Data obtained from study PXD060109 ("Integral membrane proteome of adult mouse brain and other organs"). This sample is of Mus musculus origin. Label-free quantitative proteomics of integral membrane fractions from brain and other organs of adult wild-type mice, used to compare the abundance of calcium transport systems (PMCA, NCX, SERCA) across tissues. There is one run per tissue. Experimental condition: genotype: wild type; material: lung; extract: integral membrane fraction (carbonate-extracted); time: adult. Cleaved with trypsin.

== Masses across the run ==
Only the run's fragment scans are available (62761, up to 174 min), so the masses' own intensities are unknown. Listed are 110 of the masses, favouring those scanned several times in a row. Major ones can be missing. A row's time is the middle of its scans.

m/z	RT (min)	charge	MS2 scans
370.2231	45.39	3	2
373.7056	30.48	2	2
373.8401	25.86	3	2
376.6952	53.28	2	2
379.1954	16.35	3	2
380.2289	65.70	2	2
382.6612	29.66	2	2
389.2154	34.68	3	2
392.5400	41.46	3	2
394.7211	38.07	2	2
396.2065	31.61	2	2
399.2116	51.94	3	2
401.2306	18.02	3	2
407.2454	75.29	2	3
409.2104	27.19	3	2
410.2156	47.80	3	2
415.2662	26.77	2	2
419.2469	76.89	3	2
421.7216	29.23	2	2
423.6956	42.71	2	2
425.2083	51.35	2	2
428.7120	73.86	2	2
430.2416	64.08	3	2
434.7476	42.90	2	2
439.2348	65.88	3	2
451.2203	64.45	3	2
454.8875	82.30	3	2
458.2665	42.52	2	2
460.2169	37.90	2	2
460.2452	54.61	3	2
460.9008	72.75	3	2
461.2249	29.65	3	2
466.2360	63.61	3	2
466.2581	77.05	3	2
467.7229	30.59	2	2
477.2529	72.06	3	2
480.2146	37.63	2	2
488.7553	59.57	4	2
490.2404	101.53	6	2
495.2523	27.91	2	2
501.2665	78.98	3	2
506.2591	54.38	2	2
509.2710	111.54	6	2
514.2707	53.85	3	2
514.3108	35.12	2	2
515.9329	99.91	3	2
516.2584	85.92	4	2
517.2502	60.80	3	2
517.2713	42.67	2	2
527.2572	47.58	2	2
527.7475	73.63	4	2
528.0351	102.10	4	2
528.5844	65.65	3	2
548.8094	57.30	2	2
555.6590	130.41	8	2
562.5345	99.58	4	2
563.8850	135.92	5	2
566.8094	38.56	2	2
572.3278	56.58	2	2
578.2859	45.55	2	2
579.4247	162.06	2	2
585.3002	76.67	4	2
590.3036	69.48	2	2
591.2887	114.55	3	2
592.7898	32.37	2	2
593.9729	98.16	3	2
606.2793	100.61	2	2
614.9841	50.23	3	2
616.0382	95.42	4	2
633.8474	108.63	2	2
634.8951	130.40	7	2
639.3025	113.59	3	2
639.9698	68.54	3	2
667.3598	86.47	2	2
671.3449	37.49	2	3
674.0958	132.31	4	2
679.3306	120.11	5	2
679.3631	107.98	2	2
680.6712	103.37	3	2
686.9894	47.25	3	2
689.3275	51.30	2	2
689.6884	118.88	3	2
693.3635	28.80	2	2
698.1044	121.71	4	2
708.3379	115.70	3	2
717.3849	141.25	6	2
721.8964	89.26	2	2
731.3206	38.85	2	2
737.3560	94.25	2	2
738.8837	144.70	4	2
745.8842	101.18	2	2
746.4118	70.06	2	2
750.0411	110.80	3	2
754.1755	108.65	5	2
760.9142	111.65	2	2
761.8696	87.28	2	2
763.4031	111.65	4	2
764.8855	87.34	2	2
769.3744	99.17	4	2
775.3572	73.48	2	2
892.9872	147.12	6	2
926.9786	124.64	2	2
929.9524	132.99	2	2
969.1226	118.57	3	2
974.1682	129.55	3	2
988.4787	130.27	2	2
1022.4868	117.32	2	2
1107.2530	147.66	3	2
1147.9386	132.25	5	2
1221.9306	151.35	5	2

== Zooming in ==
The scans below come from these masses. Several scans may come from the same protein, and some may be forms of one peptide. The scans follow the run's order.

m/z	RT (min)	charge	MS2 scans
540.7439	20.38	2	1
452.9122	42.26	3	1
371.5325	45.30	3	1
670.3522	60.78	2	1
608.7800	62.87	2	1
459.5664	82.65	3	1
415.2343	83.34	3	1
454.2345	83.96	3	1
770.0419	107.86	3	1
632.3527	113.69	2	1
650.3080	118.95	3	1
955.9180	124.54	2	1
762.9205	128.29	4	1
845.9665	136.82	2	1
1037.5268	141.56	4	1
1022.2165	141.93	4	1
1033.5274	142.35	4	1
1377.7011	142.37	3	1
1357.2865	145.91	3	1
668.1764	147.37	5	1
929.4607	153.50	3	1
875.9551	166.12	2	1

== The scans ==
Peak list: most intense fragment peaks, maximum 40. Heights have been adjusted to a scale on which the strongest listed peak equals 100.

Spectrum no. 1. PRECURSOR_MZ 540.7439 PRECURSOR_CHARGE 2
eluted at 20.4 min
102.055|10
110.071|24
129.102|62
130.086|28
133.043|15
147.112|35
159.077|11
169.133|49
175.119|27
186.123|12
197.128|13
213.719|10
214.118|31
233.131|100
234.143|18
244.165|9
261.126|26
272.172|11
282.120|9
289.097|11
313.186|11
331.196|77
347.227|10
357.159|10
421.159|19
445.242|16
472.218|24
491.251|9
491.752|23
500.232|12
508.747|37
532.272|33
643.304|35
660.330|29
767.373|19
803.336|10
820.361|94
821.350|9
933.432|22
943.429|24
Peak assignments: 233.131 (a2), 820.361 (y7), 331.196 (y3), 129.102 (y1-H2O), 508.747 (precursor-CH4SO^2), 643.304 (y6-NH3), 147.112 (y1), 532.272 (y5), 214.118 (y4-H2O^2), 660.330 (y6), 130.086 (y1-NH3), 261.126 (b2), 933.432 (y8), 421.159 (b3), 234.143 (y2), 445.242 (y4), 133.043 (imm C(cam)), 197.128 (b2-CH4SO), 313.186 (y3-H2O), 289.097 (internal C(cam)Q), 803.336 (y7-NH3), 357.159 (b3-CH4SO)
Possible sequences: {"M(ox)LC(cam)QSNPSK": "99%"}
Protein: Leukocyte elastase inhibitor (Serpinb9, O08797)

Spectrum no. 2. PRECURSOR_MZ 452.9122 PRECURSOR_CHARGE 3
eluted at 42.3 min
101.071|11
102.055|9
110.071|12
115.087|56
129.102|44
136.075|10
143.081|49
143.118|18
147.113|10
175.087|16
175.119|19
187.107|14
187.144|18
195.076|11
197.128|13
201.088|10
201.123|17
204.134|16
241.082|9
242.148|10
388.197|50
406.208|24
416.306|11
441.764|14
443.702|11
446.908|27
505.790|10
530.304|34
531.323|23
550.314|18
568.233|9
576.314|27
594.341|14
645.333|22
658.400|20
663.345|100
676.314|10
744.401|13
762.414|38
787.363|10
Peak assignments: 530.304 (y4), 446.908 (precursor-H2O^3), 658.400 (y5), 175.119 (y1), 550.314 (y9^2), 441.764 (y7-NH3^2), 101.071 (a1), 505.790 (y8-H2O^2), 102.055 (imm E), 568.233 (b5-H2O), 241.082 (b2-NH3)
Possible sequences: {"QEAEQLKNQIR": "90%"}
Protein: Guanine nucleotide-binding protein G(I)/G(S)/G(T) subunit beta-1 (Gnb1, P62874)

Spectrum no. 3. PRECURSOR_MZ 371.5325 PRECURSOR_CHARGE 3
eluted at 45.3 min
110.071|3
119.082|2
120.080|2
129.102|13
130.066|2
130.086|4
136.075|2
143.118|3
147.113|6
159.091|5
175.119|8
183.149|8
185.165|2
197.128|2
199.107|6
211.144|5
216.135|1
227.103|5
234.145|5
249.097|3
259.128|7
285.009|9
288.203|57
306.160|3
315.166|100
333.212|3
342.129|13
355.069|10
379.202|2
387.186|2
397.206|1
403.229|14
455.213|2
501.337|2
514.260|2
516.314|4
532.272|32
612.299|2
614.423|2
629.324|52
Peak assignments: 129.102 (y1-H2O), 147.113 (y1), 159.091 (imm W), 234.145 (y2), 130.086 (y1-NH3), 333.212 (y3), 110.071 (imm H), 249.097 (b2-NH3), 379.202 (b3), 216.135 (y2-H2O)
Possible sequences: {"QHINTWVSK": "90%"}
Protein: Leukocyte elastase inhibitor (Serpinb9, O08797)

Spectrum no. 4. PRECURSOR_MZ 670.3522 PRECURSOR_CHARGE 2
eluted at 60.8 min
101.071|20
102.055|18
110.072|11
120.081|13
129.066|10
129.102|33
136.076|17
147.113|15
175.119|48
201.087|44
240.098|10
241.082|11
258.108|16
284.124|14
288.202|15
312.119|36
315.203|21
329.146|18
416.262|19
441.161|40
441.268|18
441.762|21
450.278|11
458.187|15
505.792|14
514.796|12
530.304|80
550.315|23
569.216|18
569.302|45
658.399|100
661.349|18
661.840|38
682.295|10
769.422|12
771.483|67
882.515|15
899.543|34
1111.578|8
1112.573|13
Relative to scan 2, this peptide measures about 17.02 Da lighter. The peaks in common include scan 2's y1, y4, y5 and y9^2.
Peak assignments: 658.399 (y5), 530.304 (y4), 771.483 (y6), 175.119 (y1), 201.087 (internal EA), 441.161 (b4), 661.840 (precursor-NH3^2), 312.119 (b3), 899.543 (y7), 550.315 (y9^2), 441.762 (y7-NH3^2), 101.071 (imm Q), 416.262 (y3), 329.146 (internal AEQ), 102.055 (imm E), 569.216 (b5), 661.349 (precursor-H2O^2), 258.108 (internal EQ), 882.515 (y7-NH3), 458.187 (internal EAEQ), 288.202 (y2), 284.124 (a3), 505.792 (y8-H2O^2), 514.796 (y8^2), 450.278 (y7^2), 241.082 (b2), 240.098 (internal EQ-H2O)
Possible sequences: {"(pyro)-QEAEQLKNQIR": "99%"}
Protein: Guanine nucleotide-binding protein G(I)/G(S)/G(T) subunit beta-1 (Gnb1, P62874)

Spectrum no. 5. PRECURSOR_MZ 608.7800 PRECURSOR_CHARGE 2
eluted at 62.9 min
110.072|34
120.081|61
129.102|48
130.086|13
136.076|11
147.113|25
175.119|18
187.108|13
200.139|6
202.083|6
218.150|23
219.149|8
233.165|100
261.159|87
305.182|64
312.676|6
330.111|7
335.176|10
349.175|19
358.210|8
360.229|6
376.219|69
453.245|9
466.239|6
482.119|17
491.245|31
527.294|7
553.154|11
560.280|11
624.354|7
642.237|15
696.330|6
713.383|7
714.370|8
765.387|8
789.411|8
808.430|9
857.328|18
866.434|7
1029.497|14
Peak assignments: 233.165 (a2), 261.159 (b2), 376.219 (y4), 305.182 (y3), 120.081 (imm F), 129.102 (y1-H2O), 491.245 (y5), 147.113 (y1), 218.150 (y2), 857.328 (y9), 642.237 (y6), 130.086 (y1-NH3), 187.108 (internal VS), 358.210 (y4-H2O), 360.229 (b3), 200.139 (y2-H2O)
Possible sequences: {"LFVSGAC(triox)DASAK": "90%"}
Protein: Guanine nucleotide-binding protein G(I)/G(S)/G(T) subunit beta-1 (Gnb1, P62874)

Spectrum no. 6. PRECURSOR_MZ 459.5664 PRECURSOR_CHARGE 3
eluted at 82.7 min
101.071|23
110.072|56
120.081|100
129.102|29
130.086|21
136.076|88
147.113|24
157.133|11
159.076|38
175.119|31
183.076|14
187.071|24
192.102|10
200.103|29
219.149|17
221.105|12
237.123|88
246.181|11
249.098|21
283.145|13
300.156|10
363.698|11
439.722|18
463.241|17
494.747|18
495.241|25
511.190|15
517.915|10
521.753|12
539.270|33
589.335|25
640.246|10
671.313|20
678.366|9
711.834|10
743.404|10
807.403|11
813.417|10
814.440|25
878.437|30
Peak assignments: 159.076 (a2), 539.270 (y9^2), 175.119 (y1), 878.437 (y7), 495.241 (y8-NH3^2), 814.440 (y7-CH4SO), 187.071 (b2), 101.071 (imm Q), 494.747 (y8-H2O^2), 439.722 (y7^2), 807.403 (y6), 300.156 (b3), 743.404 (y6-CH4SO), 678.366 (y5)
Possible sequences: {"DAIAQAEM(ox)DLKR": "99%"}
Protein: Calcium uniporter protein, mitochondrial (Mcu, Q3UMR5)

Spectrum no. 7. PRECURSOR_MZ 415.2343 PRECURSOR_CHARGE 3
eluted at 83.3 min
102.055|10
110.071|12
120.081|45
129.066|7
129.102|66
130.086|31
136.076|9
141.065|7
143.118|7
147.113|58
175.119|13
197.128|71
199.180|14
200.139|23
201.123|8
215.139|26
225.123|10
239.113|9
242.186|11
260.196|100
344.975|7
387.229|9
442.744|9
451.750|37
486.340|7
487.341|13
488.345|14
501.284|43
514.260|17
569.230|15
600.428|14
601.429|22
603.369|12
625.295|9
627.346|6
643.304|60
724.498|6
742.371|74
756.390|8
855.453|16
Peak assignments: 260.196 (y2), 129.102 (y1-H2O), 147.113 (y1), 501.284 (y8^2), 451.750 (y7^2), 130.086 (y1-NH3), 215.139 (a2), 514.260 (internal RLED), 242.186 (y2-H2O), 102.055 (a1), 225.123 (b2-H2O), 387.229 (y6^2), 442.744 (y7-H2O^2), 627.346 (b5)
Possible sequences: {"ELVERLEDLK": "99%"}
Protein: Calcium uniporter protein, mitochondrial (Mcu, Q3UMR5)

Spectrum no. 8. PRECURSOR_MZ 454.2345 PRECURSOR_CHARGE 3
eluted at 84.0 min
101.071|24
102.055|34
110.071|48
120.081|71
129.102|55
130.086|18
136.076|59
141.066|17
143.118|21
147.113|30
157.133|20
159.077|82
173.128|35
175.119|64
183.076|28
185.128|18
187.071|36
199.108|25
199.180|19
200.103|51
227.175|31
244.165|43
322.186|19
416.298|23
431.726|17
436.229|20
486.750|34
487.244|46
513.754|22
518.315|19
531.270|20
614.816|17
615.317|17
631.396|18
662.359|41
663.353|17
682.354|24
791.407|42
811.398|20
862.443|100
Against scan 6, the neutral mass is about 16.00 Da lighter. The peaks in common include that scan's b2 and y1. Shifted by that mass, divided by the ion's charge: scan 6's y5 to 662.359, y6 to 791.407, y7 to 862.443, y7^2 to 431.726, y9^2 to 531.270.
Peak assignments: 862.443 (y7), 159.077 (a2), 175.119 (y1), 487.244 (y8-NH3^2), 791.407 (y6), 662.359 (y5), 187.071 (b2), 486.750 (y8-H2O^2), 102.055 (imm E), 101.071 (imm Q), 416.298 (y3), 531.270 (y9^2), 615.317 (y11-NH3^2+i), 431.726 (y7^2), 614.816 (y11-NH3^2)
Possible sequences: {"DAIAQAEMDLKR": "99%"}
Protein: Calcium uniporter protein, mitochondrial (Mcu, Q3UMR5)

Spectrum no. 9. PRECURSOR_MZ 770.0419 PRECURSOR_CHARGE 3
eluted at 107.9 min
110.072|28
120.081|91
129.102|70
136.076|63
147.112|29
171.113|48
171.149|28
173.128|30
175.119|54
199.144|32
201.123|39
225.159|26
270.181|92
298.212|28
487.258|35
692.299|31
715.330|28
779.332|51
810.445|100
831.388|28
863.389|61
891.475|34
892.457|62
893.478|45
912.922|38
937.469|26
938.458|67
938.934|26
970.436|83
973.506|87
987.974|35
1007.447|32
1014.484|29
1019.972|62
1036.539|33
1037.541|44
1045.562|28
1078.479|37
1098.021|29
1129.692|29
Peak assignments: 270.181 (b3), 120.081 (imm F), 970.436 (y17^2), 1019.972 (y18^2), 863.389 (y15^2), 175.119 (y1), 779.332 (y7), 171.113 (b2), 912.922 (y16^2), 1078.479 (y10), 987.974 (y18-CH4SO^2), 1007.447 (y9), 692.299 (y6), 1014.484 (y10-CH4SO), 1098.021 (y20^2), 831.388 (y15-CH4SO^2)
Possible sequences: {"LGVVDVFQEDKADLSGM(ox)SPER": "99%"}
Protein: Leukocyte elastase inhibitor (Serpinb9, O08797)

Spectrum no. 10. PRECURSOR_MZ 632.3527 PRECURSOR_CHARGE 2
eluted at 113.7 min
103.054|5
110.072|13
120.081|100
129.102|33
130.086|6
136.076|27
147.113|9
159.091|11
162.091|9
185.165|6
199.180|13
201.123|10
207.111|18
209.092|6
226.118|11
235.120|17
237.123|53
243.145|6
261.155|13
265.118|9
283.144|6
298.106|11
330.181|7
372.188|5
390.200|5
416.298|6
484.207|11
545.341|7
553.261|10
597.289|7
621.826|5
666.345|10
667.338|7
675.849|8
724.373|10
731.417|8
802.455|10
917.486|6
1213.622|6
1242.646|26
Peak assignments: 129.102 (y1-H2O), 199.180 (a2), 484.207 (y4), 298.106 (y2), 147.113 (y1), 597.289 (y5), 130.086 (y1-NH3)
Possible sequences: {"LININVLSVC(triox)K": "40%"}
Protein: Very-long-chain 3-oxoacyl-CoA reductase (Hsd17b12, O70503), if the peptide is right

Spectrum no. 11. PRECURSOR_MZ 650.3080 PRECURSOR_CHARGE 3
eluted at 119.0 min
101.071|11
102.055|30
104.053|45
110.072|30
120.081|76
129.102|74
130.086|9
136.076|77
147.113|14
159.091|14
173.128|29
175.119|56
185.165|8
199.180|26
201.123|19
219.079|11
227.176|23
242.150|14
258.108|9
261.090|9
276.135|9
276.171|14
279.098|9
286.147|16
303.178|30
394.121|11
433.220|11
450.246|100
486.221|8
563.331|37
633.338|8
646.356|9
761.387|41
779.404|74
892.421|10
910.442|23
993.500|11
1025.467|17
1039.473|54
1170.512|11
Peak assignments: 450.246 (y3), 136.076 (imm Y), 120.081 (imm F), 779.404 (y6), 175.119 (y1), 1039.473 (b8), 104.053 (imm M), 761.387 (b6), 563.331 (y4), 102.055 (imm E), 303.178 (y2), 173.128 (internal SL-CO), 910.442 (y7), 201.123 (internal SL), 1025.467 (y8), 286.147 (y2-NH3), 276.171 (b2), 242.150 (internal LQ), 101.071 (imm Q), 433.220 (y3-NH3), 1170.512 (b9), 261.090 (internal ME), 279.098 (internal DY), 646.356 (b5), 276.135 (internal FQ), 258.108 (internal QE), 633.338 (y5-NH3), 486.221 (internal LQED)
Possible sequences: {"FKLQEDYDMESLFQR": "98%"}
Protein: Leukocyte elastase inhibitor (Serpinb9, O08797)

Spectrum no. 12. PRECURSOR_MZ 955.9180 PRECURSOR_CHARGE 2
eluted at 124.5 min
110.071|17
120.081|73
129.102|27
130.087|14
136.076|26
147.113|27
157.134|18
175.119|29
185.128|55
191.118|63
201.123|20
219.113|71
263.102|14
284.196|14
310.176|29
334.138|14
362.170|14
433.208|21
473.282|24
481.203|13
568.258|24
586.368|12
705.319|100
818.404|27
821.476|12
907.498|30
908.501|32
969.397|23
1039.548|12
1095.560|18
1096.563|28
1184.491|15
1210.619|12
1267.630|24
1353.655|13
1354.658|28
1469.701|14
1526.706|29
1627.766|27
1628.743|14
Peak assignments: 705.319 (y5), 120.081 (imm F), 219.113 (b2), 191.118 (a2), 310.176 (y2), 129.102 (y1-H2O), 818.404 (y6), 147.113 (y1), 136.076 (imm Y), 568.258 (y4), 969.397 (y7), 433.208 (b4), 110.071 (imm H), 1184.491 (y9), 263.102 (internal DF), 362.170 (internal FVD), 130.087 (y1-NH3)
Possible sequences: {"AFVDFFSQC(triox)LHEEYK": "90%"}
Protein: Very-long-chain 3-oxoacyl-CoA reductase (Hsd17b12, O70503)

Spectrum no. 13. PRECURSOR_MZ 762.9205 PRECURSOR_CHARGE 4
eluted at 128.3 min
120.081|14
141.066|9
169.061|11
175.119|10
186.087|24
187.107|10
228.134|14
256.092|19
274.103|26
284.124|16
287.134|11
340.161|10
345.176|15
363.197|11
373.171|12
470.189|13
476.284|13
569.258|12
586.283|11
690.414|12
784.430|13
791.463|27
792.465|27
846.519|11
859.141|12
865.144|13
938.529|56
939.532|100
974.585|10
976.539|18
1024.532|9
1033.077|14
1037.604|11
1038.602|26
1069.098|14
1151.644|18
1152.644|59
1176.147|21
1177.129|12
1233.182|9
Peak assignments: 186.087 (b2), 1176.147 (y21^2), 976.539 (y17^2), 1033.077 (y18^2), 120.081 (imm F), 784.430 (y21^3), 169.061 (b2-NH3), 287.134 (b3), 846.519 (y7), 175.119 (y1), 340.161 (b4-H2O), 974.585 (y8)
Possible sequences: {"GQTAVQISQALGLNKEEGIHQGFQLLLR": "90%"}
Protein: Leukocyte elastase inhibitor (Serpinb9, O08797)
Probable second peptide in the scan: GTDVNVFTTILTSR (2+, m/z 762.41): 274.103 (b3), 363.197 (y3), 373.171 (b4), 476.284 (y4), 586.283 (b6), 690.414 (y6), 791.463 (y7), 938.529 (y8), 1037.604 (y9), 1151.644 (y10)

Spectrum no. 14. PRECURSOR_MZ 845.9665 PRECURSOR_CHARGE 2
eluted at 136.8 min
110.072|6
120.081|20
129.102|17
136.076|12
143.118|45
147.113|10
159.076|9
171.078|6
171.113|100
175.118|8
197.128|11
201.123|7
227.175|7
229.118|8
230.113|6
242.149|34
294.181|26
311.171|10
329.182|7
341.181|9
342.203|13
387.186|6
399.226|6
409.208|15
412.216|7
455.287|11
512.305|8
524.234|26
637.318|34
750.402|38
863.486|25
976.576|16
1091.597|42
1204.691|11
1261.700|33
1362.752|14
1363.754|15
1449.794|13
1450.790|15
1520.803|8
Peak assignments: 171.113 (b2), 143.118 (a2), 1091.597 (y9), 750.402 (y6), 637.318 (y5), 242.149 (b3), 1261.700 (y11), 524.234 (y4), 294.181 (y2), 863.486 (y7), 120.081 (imm F), 129.102 (y1-H2O), 976.576 (y8), 1450.790 (y13+i), 409.208 (y3), 1363.754 (y12+i), 1362.752 (y12), 1449.794 (y13), 342.203 (internal IDL), 1204.691 (y10), 455.287 (internal IDLL), 147.113 (y1), 311.171 (b4-H2O), 159.076 (internal AS), 229.118 (internal ID), 412.216 (b5-H2O), 227.175 (internal LL), 329.182 (b4), 201.123 (internal ID-CO), 399.226 (internal GIDL), 387.186 (internal TGID), 230.113 (internal AAS)
Possible sequences: {"VAASTGIDLLLLDDFK": "99%"}
Protein: Calcium uniporter protein, mitochondrial (Mcu, Q3UMR5)

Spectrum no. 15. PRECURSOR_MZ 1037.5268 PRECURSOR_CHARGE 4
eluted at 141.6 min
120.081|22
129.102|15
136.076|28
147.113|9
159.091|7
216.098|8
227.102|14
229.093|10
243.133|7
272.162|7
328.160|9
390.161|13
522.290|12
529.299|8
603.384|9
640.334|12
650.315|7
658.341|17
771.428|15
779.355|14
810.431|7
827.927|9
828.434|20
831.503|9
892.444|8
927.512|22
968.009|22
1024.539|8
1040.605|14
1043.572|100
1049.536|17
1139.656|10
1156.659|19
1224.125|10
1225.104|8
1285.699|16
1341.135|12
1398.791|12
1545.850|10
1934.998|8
Peak assignments: 1043.572 (y9), 136.076 (imm Y), 120.081 (imm F), 927.512 (b10), 968.009 (y16^2), 828.434 (b9), 1156.659 (y10), 1049.536 (y17^2), 658.341 (b7), 1285.699 (y11), 129.102 (y1-H2O), 771.428 (b8), 1040.605 (b11), 227.102 (internal PE), 779.355 (internal PEYFLE), 522.290 (y9^2), 1341.135 (y22^2), 1398.791 (y12), 640.334 (b7-H2O), 1139.656 (b12), 1545.850 (y13), 229.093 (internal NN), 831.503 (y7), 147.113 (y1), 603.384 (y5), 328.160 (internal VNN), 529.299 (b6), 1934.998 (y16), 216.098 (internal NT), 243.133 (internal LE), 650.315 (internal PEYFL), 810.431 (b9-H2O), 272.162 (b3)
Possible sequences: {"TGLSGLEIGVLVNNVGM(ox)SYEYPEYFLEIPDLDNTIKK": "99%"}
Protein: Very-long-chain 3-oxoacyl-CoA reductase (Hsd17b12, O70503)

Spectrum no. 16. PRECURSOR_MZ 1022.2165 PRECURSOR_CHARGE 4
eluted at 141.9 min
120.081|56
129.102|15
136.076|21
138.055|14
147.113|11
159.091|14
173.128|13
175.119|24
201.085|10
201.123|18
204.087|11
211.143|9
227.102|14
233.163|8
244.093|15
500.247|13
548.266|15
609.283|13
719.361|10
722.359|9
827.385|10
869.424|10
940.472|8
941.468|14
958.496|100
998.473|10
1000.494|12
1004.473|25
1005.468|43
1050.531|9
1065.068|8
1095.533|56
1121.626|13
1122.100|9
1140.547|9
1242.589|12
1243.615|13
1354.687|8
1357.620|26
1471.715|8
Peak assignments: 120.081 (imm F), 1095.533 (y9), 1357.620 (y11), 175.119 (y1), 201.123 (b2), 244.093 (internal QD), 548.266 (y9^2), 227.102 (internal PE), 173.128 (a2), 500.247 (b5), 609.283 (y5), 1242.589 (y10), 201.085 (internal EA), 998.473 (y8), 869.424 (y7), 827.385 (b8), 1140.547 (b11), 722.359 (y6)
Possible sequences: {"SLGQNPTEAELQDM(ox)INEVDADGNGTIDFPEFLTMMAR": "90%"}
Protein: Calmodulin-1 (Calm1, P0DP26)

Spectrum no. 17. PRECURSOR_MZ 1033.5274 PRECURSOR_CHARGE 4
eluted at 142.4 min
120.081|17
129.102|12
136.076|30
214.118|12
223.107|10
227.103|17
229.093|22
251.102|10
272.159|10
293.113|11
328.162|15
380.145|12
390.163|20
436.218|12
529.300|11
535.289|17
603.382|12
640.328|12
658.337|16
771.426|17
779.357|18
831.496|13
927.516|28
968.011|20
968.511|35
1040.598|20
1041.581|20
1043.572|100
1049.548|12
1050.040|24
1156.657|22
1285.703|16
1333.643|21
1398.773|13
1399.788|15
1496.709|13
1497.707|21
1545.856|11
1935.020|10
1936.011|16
Relative to scan 15, this peptide measures about 16.00 Da lighter. The peaks in common include scan 15's y9, y10, y11, y12, y13, y16, y16^2 and y17^2.
Peak assignments: 1043.572 (y9), 968.511 (y16^2+i), 136.076 (imm Y), 927.516 (b10), 1050.040 (y17^2+i), 229.093 (internal NN), 1156.657 (y10), 390.163 (internal EYP), 1040.598 (b11), 968.011 (y16^2), 779.357 (internal PEYFLE), 120.081 (imm F), 227.103 (internal PE), 771.426 (b8), 1285.703 (y11), 1936.011 (y16+i), 658.337 (b7), 328.162 (internal VNN), 1399.788 (y12+i), 1398.773 (y12), 1496.709 (y25^2), 831.496 (y7), 380.145 (internal SYE), 214.118 (internal VN), 603.382 (y5), 640.328 (b7-H2O), 129.102 (y1-H2O), 1049.548 (y17^2), 1545.856 (y13), 293.113 (internal YE), 529.300 (b6), 1935.020 (y16), 251.102 (internal SY), 272.159 (b3), 223.107 (internal SY-CO)
Possible sequences: {"TGLSGLEIGVLVNNVGMSYEYPEYFLEIPDLDNTIKK": "90%"}
Protein: Very-long-chain 3-oxoacyl-CoA reductase (Hsd17b12, O70503)

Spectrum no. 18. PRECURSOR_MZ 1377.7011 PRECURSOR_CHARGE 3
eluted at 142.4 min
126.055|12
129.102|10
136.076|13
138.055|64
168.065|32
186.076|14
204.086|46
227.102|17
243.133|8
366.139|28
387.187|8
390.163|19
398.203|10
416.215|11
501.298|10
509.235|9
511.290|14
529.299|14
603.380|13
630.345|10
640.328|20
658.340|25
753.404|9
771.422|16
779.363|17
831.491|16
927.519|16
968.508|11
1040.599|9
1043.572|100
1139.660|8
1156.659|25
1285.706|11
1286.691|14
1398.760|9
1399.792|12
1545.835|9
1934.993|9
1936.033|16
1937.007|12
Same neutral mass as scan 17, at another charge and at about the same time. Shared peaks include scan 17's y5, y7, y9, y10, y11, y12, y13 and y16.
Peak assignments: 1043.572 (y9), 658.340 (b7), 1156.659 (y10), 640.328 (b7-H2O), 390.163 (internal EYP), 227.102 (internal PE), 779.363 (internal PEYFLE), 831.491 (y7), 927.519 (b10), 771.422 (b8), 511.290 (b6-H2O), 529.299 (b6), 136.076 (imm Y), 603.380 (y5), 1285.706 (y11), 416.215 (b5), 129.102 (y1-H2O), 398.203 (b5-H2O), 630.345 (a7), 1040.599 (b11), 1934.993 (y16), 753.404 (b8-H2O), 1398.760 (y12), 1545.835 (y13), 387.187 (internal SGLE), 1139.660 (b12), 243.133 (internal LE)
Possible sequences: {"TGLSGLEIGVLVNNVGMSYEYPEYFLEIPDLDNTIKK": "90%"}
Protein: Very-long-chain 3-oxoacyl-CoA reductase (Hsd17b12, O70503)

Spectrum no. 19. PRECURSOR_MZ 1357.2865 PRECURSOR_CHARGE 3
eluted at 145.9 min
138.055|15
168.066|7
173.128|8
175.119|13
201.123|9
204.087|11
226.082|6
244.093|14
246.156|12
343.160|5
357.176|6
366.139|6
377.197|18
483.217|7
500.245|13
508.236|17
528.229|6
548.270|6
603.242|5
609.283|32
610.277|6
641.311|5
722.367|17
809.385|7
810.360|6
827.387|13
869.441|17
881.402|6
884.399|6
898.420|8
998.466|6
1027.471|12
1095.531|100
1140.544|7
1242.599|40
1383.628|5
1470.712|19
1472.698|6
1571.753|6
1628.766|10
Compared with scan 16, the neutral mass is about 16.00 Da lighter. The peaks in common include that scan's b11, y1, y5, y6, y7, y9, y9^2 and y10.
Peak assignments: 1095.531 (y9), 1242.599 (y10), 609.283 (y5), 1470.712 (y12), 377.197 (y3), 508.236 (y4), 869.441 (y7), 722.367 (y6), 244.093 (internal QD), 827.387 (b8), 175.119 (y1), 500.245 (b5), 246.156 (y2), 1027.471 (b10), 1628.766 (y14), 201.123 (b2), 898.420 (b9), 173.128 (a2), 1140.544 (b11), 809.385 (b8-H2O), 483.217 (b5-NH3), 357.176 (internal LQD), 810.360 (b8-NH3), 1571.753 (y13), 881.402 (b9-NH3), 528.229 (internal PTEAE), 548.270 (y9^2), 641.311 (internal PTEAEL), 343.160 (internal NEV), 1383.628 (b13)
Possible sequences: {"SLGQNPTEAELQDMINEVDADGNGTIDFPEFLTMMAR": "99%"}
Protein: Calmodulin-1 (Calm1, P0DP26)

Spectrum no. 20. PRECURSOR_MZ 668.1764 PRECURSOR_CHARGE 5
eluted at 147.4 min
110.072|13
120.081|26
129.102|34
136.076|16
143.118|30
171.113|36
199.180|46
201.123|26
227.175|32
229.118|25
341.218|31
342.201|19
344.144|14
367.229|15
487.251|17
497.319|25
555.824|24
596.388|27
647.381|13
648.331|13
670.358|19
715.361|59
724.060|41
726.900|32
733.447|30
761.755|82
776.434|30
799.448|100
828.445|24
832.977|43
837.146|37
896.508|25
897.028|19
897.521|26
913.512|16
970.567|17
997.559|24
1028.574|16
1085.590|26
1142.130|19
Peak assignments: 799.448 (y20^3), 761.755 (y19^3), 715.361 (b8), 199.180 (internal LL-CO), 832.977 (y14^2), 724.060 (y18^3), 837.146 (y21^3), 171.113 (b2), 129.102 (y1-H2O), 227.175 (internal LL), 726.900 (y12^2), 341.218 (y3), 776.434 (y13^2), 143.118 (a2), 733.447 (y6), 596.388 (y5), 1085.590 (y18^2), 120.081 (imm F), 201.123 (internal ID-CO), 897.521 (y15^2+i), 896.508 (y7), 497.319 (y4), 229.118 (internal ID), 555.824 (y9^2), 997.559 (y8), 828.445 (b9), 1142.130 (y19^2), 342.201 (internal IDL), 670.358 (y11^2), 897.028 (y15^2), 970.567 (y16^2), 487.251 (b6), 136.076 (imm Y), 367.229 (y6^2), 344.144 (internal LDD), 110.072 (imm H), 647.381 (y16^3)
Possible sequences: {"VAASTGIDLLLLDDFKLVINDLTYHVRPPK": "99%"}
Protein: Calcium uniporter protein, mitochondrial (Mcu, Q3UMR5)

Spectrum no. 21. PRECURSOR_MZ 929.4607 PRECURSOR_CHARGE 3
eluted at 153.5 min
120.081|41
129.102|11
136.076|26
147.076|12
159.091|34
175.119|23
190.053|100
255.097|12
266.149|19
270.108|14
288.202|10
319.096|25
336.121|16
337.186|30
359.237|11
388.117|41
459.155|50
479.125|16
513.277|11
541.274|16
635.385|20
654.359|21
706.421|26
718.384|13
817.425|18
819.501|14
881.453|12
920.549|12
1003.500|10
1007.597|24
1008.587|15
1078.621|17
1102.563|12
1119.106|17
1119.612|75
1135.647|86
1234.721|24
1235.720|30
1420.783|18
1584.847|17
Peak assignments: 190.053 (b1), 1135.647 (y11), 120.081 (imm F), 159.091 (imm W), 337.186 (internal APPA), 1235.720 (y12+i), 706.421 (y6), 136.076 (imm Y), 319.096 (b2), 1234.721 (y12), 1007.597 (y9), 175.119 (y1), 635.385 (y5), 266.149 (internal APP), 1420.783 (y13), 1078.621 (y10), 1119.106 (y21^2), 479.125 (b3), 541.274 (internal PPAAGF), 819.501 (y7), 920.549 (y8), 255.097 (b2-CH4SO), 359.237 (y3), 288.202 (y2)
Possible sequences: {"(ac)-M(ox)EC(cam)APPAAGFLYWVGASTIAYLALR": "99%"}
Protein: Very-long-chain 3-oxoacyl-CoA reductase (Hsd17b12, O70503)

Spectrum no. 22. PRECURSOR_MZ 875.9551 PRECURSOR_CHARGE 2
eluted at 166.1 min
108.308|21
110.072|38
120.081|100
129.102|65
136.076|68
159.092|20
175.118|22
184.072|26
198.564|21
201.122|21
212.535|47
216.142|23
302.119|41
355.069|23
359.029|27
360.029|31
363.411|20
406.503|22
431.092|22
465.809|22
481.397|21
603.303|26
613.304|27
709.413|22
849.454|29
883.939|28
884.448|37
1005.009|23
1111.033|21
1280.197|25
Peak assignments: nothing assigned
Possible sequences: no reliable match

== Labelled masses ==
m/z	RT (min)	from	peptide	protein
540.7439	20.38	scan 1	M(ox)LC(cam)QSNPSK	Serpinb9
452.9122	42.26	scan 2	QEAEQLKNQIR	Gnb1
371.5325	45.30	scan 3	QHINTWVSK	Serpinb9
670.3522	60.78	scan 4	(pyro)-QEAEQLKNQIR	Gnb1
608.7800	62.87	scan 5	LFVSGAC(triox)DASAK	Gnb1
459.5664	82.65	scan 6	DAIAQAEM(ox)DLKR	Mcu
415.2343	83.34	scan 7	ELVERLEDLK	Mcu
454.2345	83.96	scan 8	DAIAQAEMDLKR	Mcu
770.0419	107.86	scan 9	LGVVDVFQEDKADLSGM(ox)SPER	Serpinb9
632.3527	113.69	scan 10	LININVLSVC(triox)K (only a guess)	Hsd17b12, if the peptide is right
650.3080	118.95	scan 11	FKLQEDYDMESLFQR	Serpinb9
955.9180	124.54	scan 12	AFVDFFSQC(triox)LHEEYK	Hsd17b12
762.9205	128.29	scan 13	GQTAVQISQALGLNKEEGIHQGFQLLLR	Serpinb9
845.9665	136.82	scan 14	VAASTGIDLLLLDDFK	Mcu
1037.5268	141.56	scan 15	TGLSGLEIGVLVNNVGM(ox)SYEYPEYFLEIPDLDNTIKK	Hsd17b12
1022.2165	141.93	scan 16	SLGQNPTEAELQDM(ox)INEVDADGNGTIDFPEFLTMMAR	Calm1
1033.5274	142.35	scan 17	TGLSGLEIGVLVNNVGMSYEYPEYFLEIPDLDNTIKK	Hsd17b12
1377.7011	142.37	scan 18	TGLSGLEIGVLVNNVGMSYEYPEYFLEIPDLDNTIKK	Hsd17b12
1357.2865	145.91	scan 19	SLGQNPTEAELQDMINEVDADGNGTIDFPEFLTMMAR	Calm1
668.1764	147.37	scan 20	VAASTGIDLLLLDDFKLVINDLTYHVRPPK	Mcu
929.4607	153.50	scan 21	(ac)-M(ox)EC(cam)APPAAGFLYWVGASTIAYLALR	Hsd17b12
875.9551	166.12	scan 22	not assigned	-

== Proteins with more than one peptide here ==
- Scans 1, 3, 9, 11 and 13: 5 peptides of Leukocyte elastase inhibitor (Serpinb9, O08797). These scans cover residues 18-26, 48-75, 130-138 and 272-307 of its 374 residues.
- Scans 2, 4 and 5: 2 peptides of Guanine nucleotide-binding protein G(I)/G(S)/G(T) subunit beta-1 (Gnb1, P62874). These scans cover residues 9-19 and 198-209 of its 340 residues.
- Scans 6, 7, 8, 14 and 20: 4 peptides of Calcium uniporter protein, mitochondrial (Mcu, Q3UMR5). These scans cover residues 134-163, 201-210 and 321-332 of its 350 residues.
- Scans 12, 15, 17, 18 and 21: 3 peptides of Very-long-chain 3-oxoacyl-CoA reductase (Hsd17b12, O70503). These scans cover residues 1-25, 120-156 and 207-221 of its 312 residues. Scan 10 may belong here too.